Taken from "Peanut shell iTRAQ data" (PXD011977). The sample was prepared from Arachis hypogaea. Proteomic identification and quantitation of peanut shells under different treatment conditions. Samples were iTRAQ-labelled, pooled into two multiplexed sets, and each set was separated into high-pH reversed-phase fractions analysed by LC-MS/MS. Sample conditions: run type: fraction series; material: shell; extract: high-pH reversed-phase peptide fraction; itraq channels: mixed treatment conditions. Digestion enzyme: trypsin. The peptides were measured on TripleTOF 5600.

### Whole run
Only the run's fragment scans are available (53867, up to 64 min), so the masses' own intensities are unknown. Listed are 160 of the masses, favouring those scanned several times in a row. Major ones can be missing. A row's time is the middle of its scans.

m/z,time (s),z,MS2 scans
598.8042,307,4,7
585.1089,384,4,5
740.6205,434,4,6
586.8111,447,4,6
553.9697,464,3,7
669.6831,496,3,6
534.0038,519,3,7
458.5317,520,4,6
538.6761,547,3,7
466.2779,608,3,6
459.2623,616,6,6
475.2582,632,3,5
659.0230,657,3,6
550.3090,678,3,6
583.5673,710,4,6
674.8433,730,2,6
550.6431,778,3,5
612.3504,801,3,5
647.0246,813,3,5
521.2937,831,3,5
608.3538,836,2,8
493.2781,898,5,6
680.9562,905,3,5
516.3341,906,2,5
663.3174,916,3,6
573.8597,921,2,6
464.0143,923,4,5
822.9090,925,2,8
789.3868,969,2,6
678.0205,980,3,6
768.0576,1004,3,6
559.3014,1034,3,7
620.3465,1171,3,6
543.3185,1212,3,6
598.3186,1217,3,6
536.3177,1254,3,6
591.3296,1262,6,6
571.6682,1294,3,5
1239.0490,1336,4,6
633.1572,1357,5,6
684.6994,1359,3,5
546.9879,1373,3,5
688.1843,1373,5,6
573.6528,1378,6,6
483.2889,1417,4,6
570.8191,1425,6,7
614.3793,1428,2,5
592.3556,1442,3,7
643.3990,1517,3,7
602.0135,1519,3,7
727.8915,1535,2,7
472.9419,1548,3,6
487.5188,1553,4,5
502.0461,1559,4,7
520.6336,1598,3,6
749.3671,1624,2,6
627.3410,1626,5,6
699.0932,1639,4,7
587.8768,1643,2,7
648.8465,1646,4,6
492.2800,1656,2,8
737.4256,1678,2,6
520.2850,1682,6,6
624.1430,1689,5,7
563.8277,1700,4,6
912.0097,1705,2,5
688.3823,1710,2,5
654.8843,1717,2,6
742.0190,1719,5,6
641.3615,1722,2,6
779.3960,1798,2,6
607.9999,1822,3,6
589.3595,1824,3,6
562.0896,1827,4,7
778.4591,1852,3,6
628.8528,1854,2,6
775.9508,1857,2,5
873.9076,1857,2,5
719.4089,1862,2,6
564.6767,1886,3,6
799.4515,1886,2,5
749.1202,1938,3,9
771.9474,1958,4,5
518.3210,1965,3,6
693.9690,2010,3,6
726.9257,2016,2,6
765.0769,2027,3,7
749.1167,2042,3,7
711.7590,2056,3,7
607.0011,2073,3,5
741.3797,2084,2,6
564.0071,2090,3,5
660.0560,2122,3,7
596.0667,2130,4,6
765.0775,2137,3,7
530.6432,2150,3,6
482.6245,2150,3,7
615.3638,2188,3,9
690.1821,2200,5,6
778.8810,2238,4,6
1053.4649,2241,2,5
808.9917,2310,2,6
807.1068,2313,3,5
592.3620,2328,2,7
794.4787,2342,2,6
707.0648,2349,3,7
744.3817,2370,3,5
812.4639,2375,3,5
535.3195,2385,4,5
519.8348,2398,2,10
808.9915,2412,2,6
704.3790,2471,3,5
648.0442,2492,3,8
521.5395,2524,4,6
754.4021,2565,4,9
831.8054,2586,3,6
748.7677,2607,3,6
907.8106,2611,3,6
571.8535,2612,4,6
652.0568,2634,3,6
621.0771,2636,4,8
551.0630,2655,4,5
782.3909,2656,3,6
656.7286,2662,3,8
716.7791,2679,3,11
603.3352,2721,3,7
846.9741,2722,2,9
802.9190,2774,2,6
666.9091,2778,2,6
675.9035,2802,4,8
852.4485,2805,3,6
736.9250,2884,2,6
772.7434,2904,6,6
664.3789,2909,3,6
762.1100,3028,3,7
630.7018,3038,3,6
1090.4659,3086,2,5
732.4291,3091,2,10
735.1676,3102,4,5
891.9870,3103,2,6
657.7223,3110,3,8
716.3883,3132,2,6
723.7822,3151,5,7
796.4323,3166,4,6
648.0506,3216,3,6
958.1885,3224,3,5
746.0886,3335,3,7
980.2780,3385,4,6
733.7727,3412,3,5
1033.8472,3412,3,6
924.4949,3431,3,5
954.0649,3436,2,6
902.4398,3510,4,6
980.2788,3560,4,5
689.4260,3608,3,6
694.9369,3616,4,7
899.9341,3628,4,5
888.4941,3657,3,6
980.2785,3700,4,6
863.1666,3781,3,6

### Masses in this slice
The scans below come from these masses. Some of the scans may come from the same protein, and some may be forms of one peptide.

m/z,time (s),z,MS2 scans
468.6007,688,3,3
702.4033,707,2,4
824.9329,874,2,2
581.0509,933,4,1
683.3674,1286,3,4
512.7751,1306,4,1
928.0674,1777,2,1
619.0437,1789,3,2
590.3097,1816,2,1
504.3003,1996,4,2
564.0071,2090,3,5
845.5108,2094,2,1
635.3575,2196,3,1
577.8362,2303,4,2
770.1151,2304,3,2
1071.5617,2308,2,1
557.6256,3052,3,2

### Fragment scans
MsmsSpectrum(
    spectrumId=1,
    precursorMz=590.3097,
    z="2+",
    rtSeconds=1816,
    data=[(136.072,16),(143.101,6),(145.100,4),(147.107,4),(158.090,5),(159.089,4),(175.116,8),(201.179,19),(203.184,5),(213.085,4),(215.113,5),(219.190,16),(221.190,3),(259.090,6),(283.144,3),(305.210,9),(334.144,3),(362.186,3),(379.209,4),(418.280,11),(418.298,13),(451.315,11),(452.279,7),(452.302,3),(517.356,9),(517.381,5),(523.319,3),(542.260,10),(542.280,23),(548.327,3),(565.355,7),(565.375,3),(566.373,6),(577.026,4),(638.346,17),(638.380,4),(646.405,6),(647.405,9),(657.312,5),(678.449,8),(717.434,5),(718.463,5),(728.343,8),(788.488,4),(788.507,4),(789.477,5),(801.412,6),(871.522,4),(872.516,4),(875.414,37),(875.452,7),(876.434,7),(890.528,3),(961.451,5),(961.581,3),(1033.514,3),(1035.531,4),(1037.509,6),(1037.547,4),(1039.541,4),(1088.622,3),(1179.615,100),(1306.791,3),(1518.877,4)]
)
What each peak is:
y1: 175.116
y3: 379.209
y4: 542.280
y5: 657.312
y6: 728.343
b1: 452.279
b2: 523.319
b3: 638.346
b4: 801.412
y1-NH3: 158.090
y2-NH3: 215.113
y3-NH3: 362.186
prec: 1179.615
First choice: [iTRAQ8plex]-FADYFGR
Chance of being right: 99%
Alternatives: none
From: Transmembrane protein (Ahy_A03g010258, A0A445DLS6)
Another precursor seems to contribute: [iTRAQ8plex]-LVEAATAQLNK[iTRAQ8plex], charge 3, m/z 589.36; its peaks: b3 646.405, y3 678.449, b5 788.488, b8 1088.622

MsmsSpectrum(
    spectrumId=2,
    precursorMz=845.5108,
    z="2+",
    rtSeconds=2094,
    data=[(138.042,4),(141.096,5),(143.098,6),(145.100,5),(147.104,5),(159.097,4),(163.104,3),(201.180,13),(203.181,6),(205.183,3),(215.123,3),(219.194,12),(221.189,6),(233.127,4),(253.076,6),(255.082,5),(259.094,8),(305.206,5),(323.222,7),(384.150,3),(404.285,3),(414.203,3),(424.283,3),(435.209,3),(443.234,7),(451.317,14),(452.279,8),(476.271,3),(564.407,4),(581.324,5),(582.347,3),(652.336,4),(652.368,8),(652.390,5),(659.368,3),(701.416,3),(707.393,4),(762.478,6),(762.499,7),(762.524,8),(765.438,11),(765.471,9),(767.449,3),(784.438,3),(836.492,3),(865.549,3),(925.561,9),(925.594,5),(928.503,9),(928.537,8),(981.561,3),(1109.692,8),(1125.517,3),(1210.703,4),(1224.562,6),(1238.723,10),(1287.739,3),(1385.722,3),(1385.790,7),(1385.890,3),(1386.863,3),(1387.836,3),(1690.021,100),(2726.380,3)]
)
What each peak is:
y1: 451.317
y2: 564.407
y4: 762.499
y5: 925.561
y7: 1109.692
y8: 1238.723
b1: 452.279
b2: 581.324
b4: 765.438
b5: 928.503
a1: 424.283
prec-H2O++: 836.492
First choice: [iTRAQ8plex]-FEAIYPTLK[iTRAQ8plex]
Chance of being right: 99%
Alternatives: none
From: Transmembrane protein (Ahy_A03g010258, A0A445DLS6)

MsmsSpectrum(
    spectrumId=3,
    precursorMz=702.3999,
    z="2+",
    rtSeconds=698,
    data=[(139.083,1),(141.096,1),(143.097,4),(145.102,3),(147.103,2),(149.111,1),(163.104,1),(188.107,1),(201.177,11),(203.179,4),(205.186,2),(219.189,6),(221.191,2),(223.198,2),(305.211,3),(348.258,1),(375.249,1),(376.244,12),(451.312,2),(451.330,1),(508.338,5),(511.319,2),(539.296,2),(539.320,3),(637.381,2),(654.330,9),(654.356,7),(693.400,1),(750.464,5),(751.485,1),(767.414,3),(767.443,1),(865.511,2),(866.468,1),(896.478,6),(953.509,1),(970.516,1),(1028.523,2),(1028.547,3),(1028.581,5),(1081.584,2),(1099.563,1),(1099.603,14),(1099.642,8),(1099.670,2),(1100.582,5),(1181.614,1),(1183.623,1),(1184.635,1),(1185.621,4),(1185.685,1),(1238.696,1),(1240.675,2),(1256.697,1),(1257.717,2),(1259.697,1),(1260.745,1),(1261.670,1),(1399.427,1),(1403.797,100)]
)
What each peak is:
y1: 451.312
y2: 508.338
y3: 637.381
y4: 750.464
y6: 1028.547
b1: 376.244
b2: 539.320
b3: 654.330
b4: 767.414
b5: 896.478
a1: 348.258
a2: 511.319
prec-H2O++: 693.400
prec: 1403.797
cleaved tag: 305.211
First choice: [iTRAQ8plex]-AYDLEGK[iTRAQ8plex]
Chance of being right: 99%
Alternatives: none
From: Formate dehydrogenase, mitochondrial (Ahy_A05g022553, A0A444Z225)

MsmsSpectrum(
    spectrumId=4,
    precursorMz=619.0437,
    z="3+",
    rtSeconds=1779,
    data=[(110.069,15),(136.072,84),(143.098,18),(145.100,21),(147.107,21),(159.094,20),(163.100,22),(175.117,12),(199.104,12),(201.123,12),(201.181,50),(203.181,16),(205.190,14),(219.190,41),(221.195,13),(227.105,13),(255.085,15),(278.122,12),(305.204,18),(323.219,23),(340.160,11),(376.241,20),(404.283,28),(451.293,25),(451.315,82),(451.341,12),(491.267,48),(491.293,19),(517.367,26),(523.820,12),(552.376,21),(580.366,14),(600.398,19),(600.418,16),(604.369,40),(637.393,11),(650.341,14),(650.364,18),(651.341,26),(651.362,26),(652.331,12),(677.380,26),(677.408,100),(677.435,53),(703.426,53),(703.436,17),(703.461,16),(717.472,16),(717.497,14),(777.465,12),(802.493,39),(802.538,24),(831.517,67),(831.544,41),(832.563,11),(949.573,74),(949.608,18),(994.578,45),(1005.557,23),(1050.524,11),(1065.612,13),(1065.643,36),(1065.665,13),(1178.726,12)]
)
What each peak is:
y1: 451.315
y2: 580.366
y3: 677.408
b1: 404.283
b2: 517.367
b4: 717.472
b5: 831.517
b6: 994.578
b7: 1065.612
b8: 1178.726
b3-H2O: 600.398
First choice: [iTRAQ8plex]-VLTVNYALPEK[iTRAQ8plex]
Chance of being right: 99%
Alternatives: none
From: RRM domain-containing protein (Ahy_A06g029867, A0A445CUG1)

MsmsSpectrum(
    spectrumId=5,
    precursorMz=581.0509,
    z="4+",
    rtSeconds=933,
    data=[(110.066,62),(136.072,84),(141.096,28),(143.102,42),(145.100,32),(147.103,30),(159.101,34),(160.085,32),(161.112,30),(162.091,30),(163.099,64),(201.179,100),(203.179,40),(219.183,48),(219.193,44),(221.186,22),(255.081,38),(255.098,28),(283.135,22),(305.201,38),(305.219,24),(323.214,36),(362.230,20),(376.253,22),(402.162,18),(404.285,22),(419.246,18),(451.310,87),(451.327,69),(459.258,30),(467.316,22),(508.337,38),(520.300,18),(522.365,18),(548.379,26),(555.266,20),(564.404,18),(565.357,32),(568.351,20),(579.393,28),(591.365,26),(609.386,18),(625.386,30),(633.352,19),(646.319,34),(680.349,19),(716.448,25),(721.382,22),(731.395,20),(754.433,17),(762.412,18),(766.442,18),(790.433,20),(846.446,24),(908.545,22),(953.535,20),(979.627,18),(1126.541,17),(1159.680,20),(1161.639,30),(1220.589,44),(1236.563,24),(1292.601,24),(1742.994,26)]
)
What each peak is: none
First choice: no reliable match

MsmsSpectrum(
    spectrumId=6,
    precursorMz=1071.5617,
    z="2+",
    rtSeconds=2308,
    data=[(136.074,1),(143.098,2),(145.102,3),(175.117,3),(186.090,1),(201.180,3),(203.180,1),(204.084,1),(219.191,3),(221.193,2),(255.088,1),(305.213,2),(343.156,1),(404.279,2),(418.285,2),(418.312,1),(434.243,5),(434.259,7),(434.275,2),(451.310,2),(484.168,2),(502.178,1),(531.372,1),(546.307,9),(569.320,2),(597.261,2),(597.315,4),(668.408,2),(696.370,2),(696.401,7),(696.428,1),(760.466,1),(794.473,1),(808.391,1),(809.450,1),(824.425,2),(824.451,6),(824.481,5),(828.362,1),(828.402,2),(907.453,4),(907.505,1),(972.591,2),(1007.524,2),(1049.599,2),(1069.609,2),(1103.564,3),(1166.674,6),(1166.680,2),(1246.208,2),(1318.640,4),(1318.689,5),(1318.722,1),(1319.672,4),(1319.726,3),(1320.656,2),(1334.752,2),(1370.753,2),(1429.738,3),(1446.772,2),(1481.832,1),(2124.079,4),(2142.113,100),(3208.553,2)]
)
What each peak is:
y1: 175.117
y5: 546.307
y7: 808.391
y8: 907.453
y11: 1318.640
b1: 434.259
b2: 597.315
b3: 696.401
b4: 824.451
a2: 569.320
Y immonium: 136.074
cleaved tag: 305.213
First choice: [iTRAQ8plex]-EYVQPQWVFDSVNAR
Chance of being right: 99%
Alternatives: none
From: BRCT domain-containing protein (Ahy_B10g105951, A0A444X9A2)

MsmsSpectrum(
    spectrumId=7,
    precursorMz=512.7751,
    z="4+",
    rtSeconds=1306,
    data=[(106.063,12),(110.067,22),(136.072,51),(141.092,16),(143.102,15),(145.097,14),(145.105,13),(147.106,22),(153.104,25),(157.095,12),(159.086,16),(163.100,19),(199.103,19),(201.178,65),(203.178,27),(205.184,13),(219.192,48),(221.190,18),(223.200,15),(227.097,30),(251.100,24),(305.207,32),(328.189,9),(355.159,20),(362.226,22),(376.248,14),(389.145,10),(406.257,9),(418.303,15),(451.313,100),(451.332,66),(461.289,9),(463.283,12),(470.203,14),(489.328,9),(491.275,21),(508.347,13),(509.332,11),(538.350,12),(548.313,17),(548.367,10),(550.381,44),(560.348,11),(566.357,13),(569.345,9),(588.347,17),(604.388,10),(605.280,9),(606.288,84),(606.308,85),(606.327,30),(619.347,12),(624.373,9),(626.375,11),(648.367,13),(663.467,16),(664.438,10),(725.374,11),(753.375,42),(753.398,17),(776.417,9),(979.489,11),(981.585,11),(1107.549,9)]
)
What each peak is:
y1: 451.313
y2: 550.381
y3: 663.467
y8++: 648.367
b2: 491.275
b3: 606.308
b4: 753.375
a2: 463.283
a4: 725.374
int(PEQ): 355.159
First choice: [iTRAQ8plex]-GEDFPEQN[Deamidated]YIVK[iTRAQ8plex]
Chance of being right: 65%
Alternatives: [iTRAQ8plex]-GEDFPEQNYIVK[iTRAQ8plex] as its M+1 isotope 15%; [iTRAQ8plex]-GEDFPEQ[Deamidated]NYIVK[iTRAQ8plex] 10%
From: Formate dehydrogenase, mitochondrial (Ahy_A05g022553, A0A444Z225)

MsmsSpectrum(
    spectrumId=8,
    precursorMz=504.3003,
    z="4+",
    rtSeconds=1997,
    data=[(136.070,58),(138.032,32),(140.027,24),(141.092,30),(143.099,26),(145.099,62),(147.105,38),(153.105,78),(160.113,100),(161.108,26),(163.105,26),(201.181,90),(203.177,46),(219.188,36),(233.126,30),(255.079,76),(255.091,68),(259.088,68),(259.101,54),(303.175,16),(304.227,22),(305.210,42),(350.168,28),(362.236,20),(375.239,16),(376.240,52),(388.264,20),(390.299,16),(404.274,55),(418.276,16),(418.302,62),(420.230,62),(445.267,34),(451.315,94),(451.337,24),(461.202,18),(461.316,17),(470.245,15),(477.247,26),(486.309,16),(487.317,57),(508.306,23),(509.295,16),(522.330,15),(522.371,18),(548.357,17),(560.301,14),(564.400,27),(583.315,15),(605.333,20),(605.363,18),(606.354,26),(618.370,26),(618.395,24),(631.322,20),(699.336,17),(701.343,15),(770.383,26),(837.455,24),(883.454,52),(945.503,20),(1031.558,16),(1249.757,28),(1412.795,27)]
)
What each peak is:
y1: 451.315
y2: 564.400
y8: 1249.757
y9: 1412.795
b1: 418.302
b2-H2O: 487.317
a1: 390.299
cleaved tag: 305.210
First choice: [iTRAQ8plex]-LSPYEALRDTLK[iTRAQ8plex]
Chance of being right: 90%
Alternatives: none
From: Transmembrane protein (Ahy_A03g010258, A0A445DLS6)

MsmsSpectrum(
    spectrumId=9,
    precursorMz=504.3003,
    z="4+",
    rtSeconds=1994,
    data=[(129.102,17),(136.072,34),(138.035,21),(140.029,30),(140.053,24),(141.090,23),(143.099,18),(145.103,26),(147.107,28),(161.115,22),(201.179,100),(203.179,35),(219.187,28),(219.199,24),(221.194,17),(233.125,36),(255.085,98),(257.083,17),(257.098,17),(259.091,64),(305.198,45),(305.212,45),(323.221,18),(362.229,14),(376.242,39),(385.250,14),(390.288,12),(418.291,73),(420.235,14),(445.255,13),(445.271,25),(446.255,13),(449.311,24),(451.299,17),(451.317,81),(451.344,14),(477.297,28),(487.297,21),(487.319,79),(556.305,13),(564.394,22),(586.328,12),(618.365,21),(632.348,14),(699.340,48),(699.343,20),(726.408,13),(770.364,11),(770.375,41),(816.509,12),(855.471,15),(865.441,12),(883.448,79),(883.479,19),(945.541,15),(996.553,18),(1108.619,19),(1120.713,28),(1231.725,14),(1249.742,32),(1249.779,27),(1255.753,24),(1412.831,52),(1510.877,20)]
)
The same precursor as scan 8 and at about the same time. Shared peaks include scan 8's b1, y1, y2 and y8.
What each peak is:
y1: 451.317
y2: 564.394
y7: 1120.713
y8: 1249.742
y9: 1412.831
b1: 418.291
y8-H2O: 1231.725
b2-H2O: 487.319
cleaved tag: 305.212
First choice: [iTRAQ8plex]-LSPYEALRDTLK[iTRAQ8plex]
Chance of being right: 99%
Alternatives: none
From: Transmembrane protein (Ahy_A03g010258, A0A445DLS6)

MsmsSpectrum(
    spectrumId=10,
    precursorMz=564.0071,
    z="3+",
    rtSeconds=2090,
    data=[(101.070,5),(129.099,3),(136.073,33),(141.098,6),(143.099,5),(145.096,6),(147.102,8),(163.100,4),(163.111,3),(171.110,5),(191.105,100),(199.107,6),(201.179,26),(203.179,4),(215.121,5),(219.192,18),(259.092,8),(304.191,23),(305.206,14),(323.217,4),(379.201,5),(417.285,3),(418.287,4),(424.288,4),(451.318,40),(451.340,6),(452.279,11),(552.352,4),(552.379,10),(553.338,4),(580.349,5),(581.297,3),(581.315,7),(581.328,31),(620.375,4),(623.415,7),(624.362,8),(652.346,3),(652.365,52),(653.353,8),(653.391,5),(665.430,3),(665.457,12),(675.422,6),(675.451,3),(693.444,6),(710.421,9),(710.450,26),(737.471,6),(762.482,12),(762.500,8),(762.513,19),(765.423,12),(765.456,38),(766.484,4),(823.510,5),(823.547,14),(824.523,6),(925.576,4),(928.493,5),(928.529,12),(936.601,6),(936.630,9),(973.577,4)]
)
The same neutral mass as scan 2, at another charge and at about the same time. The peaks in common include that scan's b1, b2, b4, b5, y1, y4 and y5.
What each peak is:
y1: 451.318
y3: 665.457
y4: 762.500
y5: 925.576
b1: 452.279
b2: 581.328
b3: 652.365
b4: 765.456
b5: 928.493
a1: 424.288
a2: 553.338
a3: 624.362
Y immonium: 136.073
First choice: [iTRAQ8plex]-FEAIYPTLK[iTRAQ8plex]
Chance of being right: 99%
Alternatives: none
From: Transmembrane protein (Ahy_A03g010258, A0A445DLS6)

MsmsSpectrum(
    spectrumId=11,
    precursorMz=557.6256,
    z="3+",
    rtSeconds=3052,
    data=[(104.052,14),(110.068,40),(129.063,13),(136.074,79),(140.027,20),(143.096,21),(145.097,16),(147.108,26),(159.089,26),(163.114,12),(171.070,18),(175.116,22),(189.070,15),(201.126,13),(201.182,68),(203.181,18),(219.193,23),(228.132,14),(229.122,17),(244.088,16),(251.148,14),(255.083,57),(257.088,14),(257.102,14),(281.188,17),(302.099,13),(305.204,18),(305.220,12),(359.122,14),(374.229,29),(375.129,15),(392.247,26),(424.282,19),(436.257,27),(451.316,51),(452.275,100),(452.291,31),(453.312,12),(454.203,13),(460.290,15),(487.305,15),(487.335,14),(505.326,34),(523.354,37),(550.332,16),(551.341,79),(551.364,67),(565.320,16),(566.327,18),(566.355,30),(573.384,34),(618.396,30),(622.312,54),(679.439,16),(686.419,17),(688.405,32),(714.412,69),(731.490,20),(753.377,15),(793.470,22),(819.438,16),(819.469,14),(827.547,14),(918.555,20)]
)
What each peak is:
y1: 175.116
y4: 460.290
y6: 688.405
y7: 819.438
b1: 436.257
b3: 622.312
M immonium: 104.052
First choice: [iTRAQ8plex]-MEGMVMDLTLAR
Chance of being right: 90%
Alternatives: none
From: Cullin-1 (Ahy_A05g022378, A0A445D0L5)

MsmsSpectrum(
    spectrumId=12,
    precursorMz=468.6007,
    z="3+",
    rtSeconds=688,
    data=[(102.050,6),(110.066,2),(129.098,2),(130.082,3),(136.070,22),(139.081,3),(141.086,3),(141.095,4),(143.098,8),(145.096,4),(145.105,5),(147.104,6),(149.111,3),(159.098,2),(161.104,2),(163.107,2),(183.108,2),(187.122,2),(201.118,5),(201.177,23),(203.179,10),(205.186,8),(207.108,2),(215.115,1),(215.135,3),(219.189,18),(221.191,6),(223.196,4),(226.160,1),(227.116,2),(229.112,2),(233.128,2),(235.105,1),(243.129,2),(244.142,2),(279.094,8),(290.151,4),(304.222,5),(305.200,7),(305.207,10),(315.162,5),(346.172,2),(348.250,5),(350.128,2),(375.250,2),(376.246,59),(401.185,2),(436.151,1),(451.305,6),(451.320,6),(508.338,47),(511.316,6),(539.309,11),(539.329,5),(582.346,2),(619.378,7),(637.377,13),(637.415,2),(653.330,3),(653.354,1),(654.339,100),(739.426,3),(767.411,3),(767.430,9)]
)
The same neutral mass as scan 3, in a different charge state and at about the same time. Recurring here: that scan's b1, b2, b3, b4, y1, y2 and y3.
What each peak is:
y1: 451.320
y1++: 226.160
y2: 508.338
y3: 637.377
b1: 376.246
b2: 539.309
b3: 654.339
b4: 767.430
y3-H2O: 619.378
a1: 348.250
a2: 511.316
a4: 739.426
int(YD): 279.094
First choice: [iTRAQ8plex]-AYDLEGK[iTRAQ8plex]
Chance of being right: 99%
Alternatives: none
From: Formate dehydrogenase, mitochondrial (Ahy_A05g022553, A0A444Z225)

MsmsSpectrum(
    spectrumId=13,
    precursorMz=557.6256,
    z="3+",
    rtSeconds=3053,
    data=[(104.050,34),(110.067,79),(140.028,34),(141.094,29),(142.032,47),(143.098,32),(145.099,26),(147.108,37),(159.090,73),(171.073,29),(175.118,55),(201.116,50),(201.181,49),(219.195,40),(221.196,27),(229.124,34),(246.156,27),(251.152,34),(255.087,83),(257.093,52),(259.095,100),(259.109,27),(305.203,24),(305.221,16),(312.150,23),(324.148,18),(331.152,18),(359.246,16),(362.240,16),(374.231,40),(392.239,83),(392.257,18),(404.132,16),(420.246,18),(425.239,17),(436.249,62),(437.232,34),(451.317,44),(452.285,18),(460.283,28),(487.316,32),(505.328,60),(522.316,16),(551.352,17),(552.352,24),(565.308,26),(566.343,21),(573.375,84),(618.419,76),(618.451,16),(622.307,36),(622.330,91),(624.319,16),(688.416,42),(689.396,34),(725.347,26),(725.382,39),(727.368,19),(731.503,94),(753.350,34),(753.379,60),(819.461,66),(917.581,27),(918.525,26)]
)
Same precursor as scan 11 and at about the same time. The peaks in common include that scan's b1, b3, y1 and y4.
What each peak is:
y1: 175.118
y2: 246.156
y3: 359.246
y4: 460.283
y5: 573.375
y8: 918.525
b1: 436.249
b3: 622.307
b4: 753.350
M immonium: 104.050
First choice: [iTRAQ8plex]-MEGMVMDLTLAR
Chance of being right: 99%
Alternatives: none
From: Cullin-1 (Ahy_A05g022378, A0A445D0L5)

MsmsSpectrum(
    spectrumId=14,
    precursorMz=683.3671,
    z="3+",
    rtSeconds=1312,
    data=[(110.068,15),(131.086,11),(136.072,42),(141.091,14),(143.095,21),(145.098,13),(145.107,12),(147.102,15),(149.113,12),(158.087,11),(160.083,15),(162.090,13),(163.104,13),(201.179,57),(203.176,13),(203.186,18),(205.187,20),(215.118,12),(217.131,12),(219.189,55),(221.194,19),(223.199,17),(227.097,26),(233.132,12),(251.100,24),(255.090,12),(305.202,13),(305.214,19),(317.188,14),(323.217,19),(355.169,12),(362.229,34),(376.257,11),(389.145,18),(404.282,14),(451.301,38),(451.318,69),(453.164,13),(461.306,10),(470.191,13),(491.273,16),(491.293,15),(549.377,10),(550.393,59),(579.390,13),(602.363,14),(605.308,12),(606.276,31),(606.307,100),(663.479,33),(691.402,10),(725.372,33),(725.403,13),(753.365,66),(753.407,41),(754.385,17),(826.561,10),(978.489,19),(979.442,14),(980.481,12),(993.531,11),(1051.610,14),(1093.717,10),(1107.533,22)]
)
What each peak is:
y1: 451.318
y2: 550.393
y3: 663.479
b1: 362.229
b2: 491.273
b3: 606.307
b4: 753.365
b7: 1107.533
y6-NH3: 1051.610
cleaved tag: 305.214
First choice: [iTRAQ8plex]-GEDFPEQNYIVK[iTRAQ8plex] as its M+1 isotope
Chance of being right: 60%
Alternatives: [iTRAQ8plex]-GEDFPEQN[Deamidated]YIVK[iTRAQ8plex] 25%
A deamidated peptide is hard to tell from a heavier isotope of the unmodified one.
From: Formate dehydrogenase, mitochondrial (Ahy_A05g022553, A0A444Z225)

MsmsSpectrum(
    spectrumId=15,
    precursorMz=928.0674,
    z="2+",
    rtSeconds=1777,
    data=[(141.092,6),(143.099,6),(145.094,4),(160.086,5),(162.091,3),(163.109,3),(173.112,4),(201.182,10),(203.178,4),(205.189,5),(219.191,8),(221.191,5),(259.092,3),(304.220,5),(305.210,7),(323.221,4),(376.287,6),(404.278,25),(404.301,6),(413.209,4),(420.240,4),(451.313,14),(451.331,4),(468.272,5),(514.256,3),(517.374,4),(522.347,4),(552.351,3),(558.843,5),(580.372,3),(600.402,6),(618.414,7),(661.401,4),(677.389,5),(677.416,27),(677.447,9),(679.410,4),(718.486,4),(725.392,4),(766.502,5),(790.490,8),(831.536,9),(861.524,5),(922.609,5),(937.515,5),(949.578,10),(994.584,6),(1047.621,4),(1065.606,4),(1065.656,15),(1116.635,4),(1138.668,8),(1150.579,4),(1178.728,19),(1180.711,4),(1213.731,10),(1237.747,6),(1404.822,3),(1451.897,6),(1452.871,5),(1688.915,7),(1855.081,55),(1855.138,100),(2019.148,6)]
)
The same neutral mass as scan 4, at another charge and at about the same time. Shared peaks include scan 4's b2, b5, b6, b7, b8, y1, y2 and y3.
What each peak is:
y1: 451.313
y2: 580.372
y3: 677.416
y4: 790.490
y5: 861.524
b1: 404.278
b2: 517.374
b3: 618.414
b5: 831.536
b6: 994.584
b7: 1065.606
b8: 1178.728
b10: 1404.822
b3-H2O: 600.402
b7-H2O: 1047.621
a1: 376.287
First choice: [iTRAQ8plex]-VLTVNYALPEK[iTRAQ8plex]
Chance of being right: 99%
Alternatives: none
From: RRM domain-containing protein (Ahy_A06g029867, A0A445CUG1)

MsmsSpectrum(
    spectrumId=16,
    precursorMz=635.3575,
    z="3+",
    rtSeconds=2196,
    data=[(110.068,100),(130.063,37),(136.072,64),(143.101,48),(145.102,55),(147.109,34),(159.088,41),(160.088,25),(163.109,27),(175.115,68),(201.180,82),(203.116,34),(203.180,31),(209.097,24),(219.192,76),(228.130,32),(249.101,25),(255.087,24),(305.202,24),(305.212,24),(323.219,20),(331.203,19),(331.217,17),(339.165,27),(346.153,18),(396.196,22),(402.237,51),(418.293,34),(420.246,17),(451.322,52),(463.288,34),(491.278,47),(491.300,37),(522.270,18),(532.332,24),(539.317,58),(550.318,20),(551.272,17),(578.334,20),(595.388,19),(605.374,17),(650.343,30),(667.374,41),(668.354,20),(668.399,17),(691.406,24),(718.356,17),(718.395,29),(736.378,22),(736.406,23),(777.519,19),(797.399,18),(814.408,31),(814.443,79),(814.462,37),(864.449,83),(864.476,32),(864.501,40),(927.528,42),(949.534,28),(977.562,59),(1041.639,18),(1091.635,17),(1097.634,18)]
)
What each peak is:
y3: 331.217
y5: 539.317
y6: 667.374
y7: 814.443
y8: 927.528
y10: 1097.634
b1: 491.300
b2: 578.334
b4: 736.406
b6: 864.449
b7: 977.562
y6-NH3: 650.343
b4-H2O: 718.395
First choice: [iTRAQ8plex]-WSGTAGLLFQHAGVR
Chance of being right: 99%
Alternatives: none
From: Outer envelope protein 80, chloroplastic (Ahy_B07g087615, A0A444YCL4)

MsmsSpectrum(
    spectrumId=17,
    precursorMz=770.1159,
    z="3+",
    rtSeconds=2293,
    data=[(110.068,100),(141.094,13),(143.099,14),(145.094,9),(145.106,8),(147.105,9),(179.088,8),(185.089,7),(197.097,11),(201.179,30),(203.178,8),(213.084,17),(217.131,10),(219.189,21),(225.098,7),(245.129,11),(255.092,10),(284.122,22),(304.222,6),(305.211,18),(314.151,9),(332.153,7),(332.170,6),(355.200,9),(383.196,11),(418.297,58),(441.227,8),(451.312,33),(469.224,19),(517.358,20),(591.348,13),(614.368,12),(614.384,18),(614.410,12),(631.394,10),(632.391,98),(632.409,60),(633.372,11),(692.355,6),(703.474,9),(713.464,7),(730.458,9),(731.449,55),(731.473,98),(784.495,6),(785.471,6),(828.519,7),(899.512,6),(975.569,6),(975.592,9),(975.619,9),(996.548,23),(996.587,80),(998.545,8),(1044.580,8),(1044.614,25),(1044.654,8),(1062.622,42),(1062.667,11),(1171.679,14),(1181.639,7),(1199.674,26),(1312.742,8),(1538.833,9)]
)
What each peak is:
y1: 451.312
y2: 614.384
y4: 784.495
y5: 899.512
y6: 996.548
b1: 418.297
b2: 517.358
b3: 632.391
b4: 731.449
b5: 828.519
b6: 975.592
b7: 1062.622
b8: 1199.674
b9: 1312.742
b7-H2O: 1044.614
b8-H2O: 1181.639
a8: 1171.679
int(PDA): 284.122
cleaved tag: 305.211
First choice: [iTRAQ8plex]-IVDVPFSHIPDAVYK[iTRAQ8plex]
Chance of being right: 99%
Alternatives: none
From: Transmembrane protein (Ahy_A03g010258, A0A445DLS6)

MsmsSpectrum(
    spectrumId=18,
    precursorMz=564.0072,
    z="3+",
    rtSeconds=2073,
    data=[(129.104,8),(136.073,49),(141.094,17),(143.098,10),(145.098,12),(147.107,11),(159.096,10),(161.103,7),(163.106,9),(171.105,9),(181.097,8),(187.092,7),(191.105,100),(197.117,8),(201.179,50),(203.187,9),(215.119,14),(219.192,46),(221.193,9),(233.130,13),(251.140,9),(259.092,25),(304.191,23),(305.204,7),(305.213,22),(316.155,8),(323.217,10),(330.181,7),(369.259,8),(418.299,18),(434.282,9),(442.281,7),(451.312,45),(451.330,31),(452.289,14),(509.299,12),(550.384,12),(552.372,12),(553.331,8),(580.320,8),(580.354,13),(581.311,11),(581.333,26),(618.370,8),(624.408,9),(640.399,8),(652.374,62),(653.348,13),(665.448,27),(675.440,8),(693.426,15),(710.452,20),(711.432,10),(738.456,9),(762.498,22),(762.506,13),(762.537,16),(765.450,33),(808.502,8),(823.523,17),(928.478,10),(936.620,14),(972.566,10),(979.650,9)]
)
The same precursor as scan 10 and at about the same time. Recurring here: that scan's b1, b2, b3, b4, y1, y3 and y4.
What each peak is:
y1: 451.312
y3: 665.448
y4: 762.506
b1: 452.289
b2: 581.333
b3: 652.374
b4: 765.450
a2: 553.331
Y immonium: 136.073
cleaved tag: 305.213
First choice: [iTRAQ8plex]-FEAIYPTLK[iTRAQ8plex]
Chance of being right: 99%
Alternatives: none
From: Transmembrane protein (Ahy_A03g010258, A0A445DLS6)

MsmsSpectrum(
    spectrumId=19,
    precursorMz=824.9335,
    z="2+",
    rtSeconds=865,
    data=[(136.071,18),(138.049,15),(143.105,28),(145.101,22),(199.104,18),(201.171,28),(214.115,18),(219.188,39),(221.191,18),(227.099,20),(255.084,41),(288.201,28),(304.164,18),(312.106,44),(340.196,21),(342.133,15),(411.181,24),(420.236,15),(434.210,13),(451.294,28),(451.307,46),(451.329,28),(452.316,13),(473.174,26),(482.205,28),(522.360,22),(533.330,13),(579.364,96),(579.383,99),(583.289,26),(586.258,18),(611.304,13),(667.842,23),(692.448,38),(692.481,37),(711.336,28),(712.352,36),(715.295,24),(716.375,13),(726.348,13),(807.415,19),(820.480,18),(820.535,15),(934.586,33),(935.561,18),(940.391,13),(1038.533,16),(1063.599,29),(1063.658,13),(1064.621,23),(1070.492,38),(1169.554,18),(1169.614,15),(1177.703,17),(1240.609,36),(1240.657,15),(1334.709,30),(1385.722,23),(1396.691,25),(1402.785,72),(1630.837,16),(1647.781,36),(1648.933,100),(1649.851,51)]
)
What each peak is:
y1: 451.329
y2: 522.360
y3: 579.383
y4: 692.448
y5: 820.535
y6: 934.586
y7: 1063.599
y10: 1402.785
b4: 473.174
b5: 586.258
b6: 715.295
b9: 1070.492
b8-NH3: 940.391
int(DPE): 342.133
int(PELENQ): 711.336
First choice: MDPELENQIGAK[iTRAQ8plex]
Chance of being right: 99%
Alternatives: none
From: Formate dehydrogenase, mitochondrial (Ahy_A05g022553, A0A444Z225)

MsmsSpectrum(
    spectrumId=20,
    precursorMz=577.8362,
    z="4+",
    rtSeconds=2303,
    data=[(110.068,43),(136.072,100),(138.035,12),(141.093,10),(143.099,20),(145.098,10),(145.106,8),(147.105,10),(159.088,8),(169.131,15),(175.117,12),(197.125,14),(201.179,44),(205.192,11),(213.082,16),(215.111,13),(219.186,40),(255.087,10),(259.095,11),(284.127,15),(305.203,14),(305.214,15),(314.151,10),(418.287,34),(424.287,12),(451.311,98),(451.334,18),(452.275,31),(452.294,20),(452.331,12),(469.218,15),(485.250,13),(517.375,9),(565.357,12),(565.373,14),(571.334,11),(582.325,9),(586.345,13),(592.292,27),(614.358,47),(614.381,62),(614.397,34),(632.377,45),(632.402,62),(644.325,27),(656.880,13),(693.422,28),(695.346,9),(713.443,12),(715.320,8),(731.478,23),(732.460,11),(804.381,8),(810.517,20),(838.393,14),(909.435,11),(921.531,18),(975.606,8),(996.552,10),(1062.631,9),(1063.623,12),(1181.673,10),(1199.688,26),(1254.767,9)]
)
The same neutral mass as scan 17, in a different charge state and at about the same time. Recurring here: scan 17's b3, b7, b8, y1, y2 and y6.
What each peak is:
y1: 451.311
y2: 614.381
y3: 713.443
y6: 996.552
b2: 517.375
b3: 632.402
b7: 1062.631
b8: 1199.688
b9++: 656.880
b5-H2O: 810.517
b8-H2O: 1181.673
int(PDA): 284.127
int(PFSH): 469.218
int(FSHI): 485.250
H immonium: 110.068
cleaved tag: 305.214
First choice: [iTRAQ8plex]-IVDVPFSHIPDAVYK[iTRAQ8plex]
Chance of being right: 99%
Alternatives: none
From: Transmembrane protein (Ahy_A03g010258, A0A445DLS6)

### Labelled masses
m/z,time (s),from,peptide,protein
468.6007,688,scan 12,[iTRAQ8plex]-AYDLEGK[iTRAQ8plex],"Formate dehydrogenase, mitochondrial (A0A444Z225)"
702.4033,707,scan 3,[iTRAQ8plex]-AYDLEGK[iTRAQ8plex],"Formate dehydrogenase, mitochondrial (A0A444Z225)"
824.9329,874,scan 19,MDPELENQIGAK[iTRAQ8plex],"Formate dehydrogenase, mitochondrial (A0A444Z225)"
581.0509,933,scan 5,no label,-
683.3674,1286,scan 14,[iTRAQ8plex]-GEDFPEQNYIVK[iTRAQ8plex] as its M+1 isotope (uncertain),"Formate dehydrogenase, mitochondrial (A0A444Z225)"
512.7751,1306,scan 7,[iTRAQ8plex]-GEDFPEQN[Deamidated]YIVK[iTRAQ8plex] (modification uncertain),"Formate dehydrogenase, mitochondrial (A0A444Z225)"
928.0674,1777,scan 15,[iTRAQ8plex]-VLTVNYALPEK[iTRAQ8plex],RRM domain-containing protein (A0A445CUG1)
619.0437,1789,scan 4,[iTRAQ8plex]-VLTVNYALPEK[iTRAQ8plex],RRM domain-containing protein (A0A445CUG1)
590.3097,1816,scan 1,[iTRAQ8plex]-FADYFGR,Transmembrane protein (A0A445DLS6)
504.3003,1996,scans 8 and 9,[iTRAQ8plex]-LSPYEALRDTLK[iTRAQ8plex],Transmembrane protein (A0A445DLS6)
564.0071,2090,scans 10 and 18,[iTRAQ8plex]-FEAIYPTLK[iTRAQ8plex],Transmembrane protein (A0A445DLS6)
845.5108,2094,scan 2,[iTRAQ8plex]-FEAIYPTLK[iTRAQ8plex],Transmembrane protein (A0A445DLS6)
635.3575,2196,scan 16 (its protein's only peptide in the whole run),[iTRAQ8plex]-WSGTAGLLFQHAGVR,"Outer envelope protein 80, chloroplastic (A0A444YCL4) (rests on one peptide)"
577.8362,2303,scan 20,[iTRAQ8plex]-IVDVPFSHIPDAVYK[iTRAQ8plex],Transmembrane protein (A0A445DLS6)
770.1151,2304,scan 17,[iTRAQ8plex]-IVDVPFSHIPDAVYK[iTRAQ8plex],Transmembrane protein (A0A445DLS6)
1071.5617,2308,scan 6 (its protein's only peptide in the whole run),[iTRAQ8plex]-EYVQPQWVFDSVNAR,BRCT domain-containing protein (A0A444X9A2) (rests on one peptide)
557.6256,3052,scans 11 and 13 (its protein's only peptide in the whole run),[iTRAQ8plex]-MEGMVMDLTLAR,Cullin-1 (A0A445D0L5) (rests on one peptide)

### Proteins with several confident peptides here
- Scans 1, 2, 8, 9, 10, 17, 18 and 20: 4 peptides of Transmembrane protein (Ahy_A03g010258, A0A445DLS6). These scans cover residues 184-190, 214-228, 414-422 and 523-534 of its 613 residues.
- Scans 3, 7, 12, 14 and 19: 3 peptides of Formate dehydrogenase, mitochondrial (Ahy_A05g022553, A0A444Z225). These scans cover residues 191-197, 230-241 and 363-374 of its 383 residues.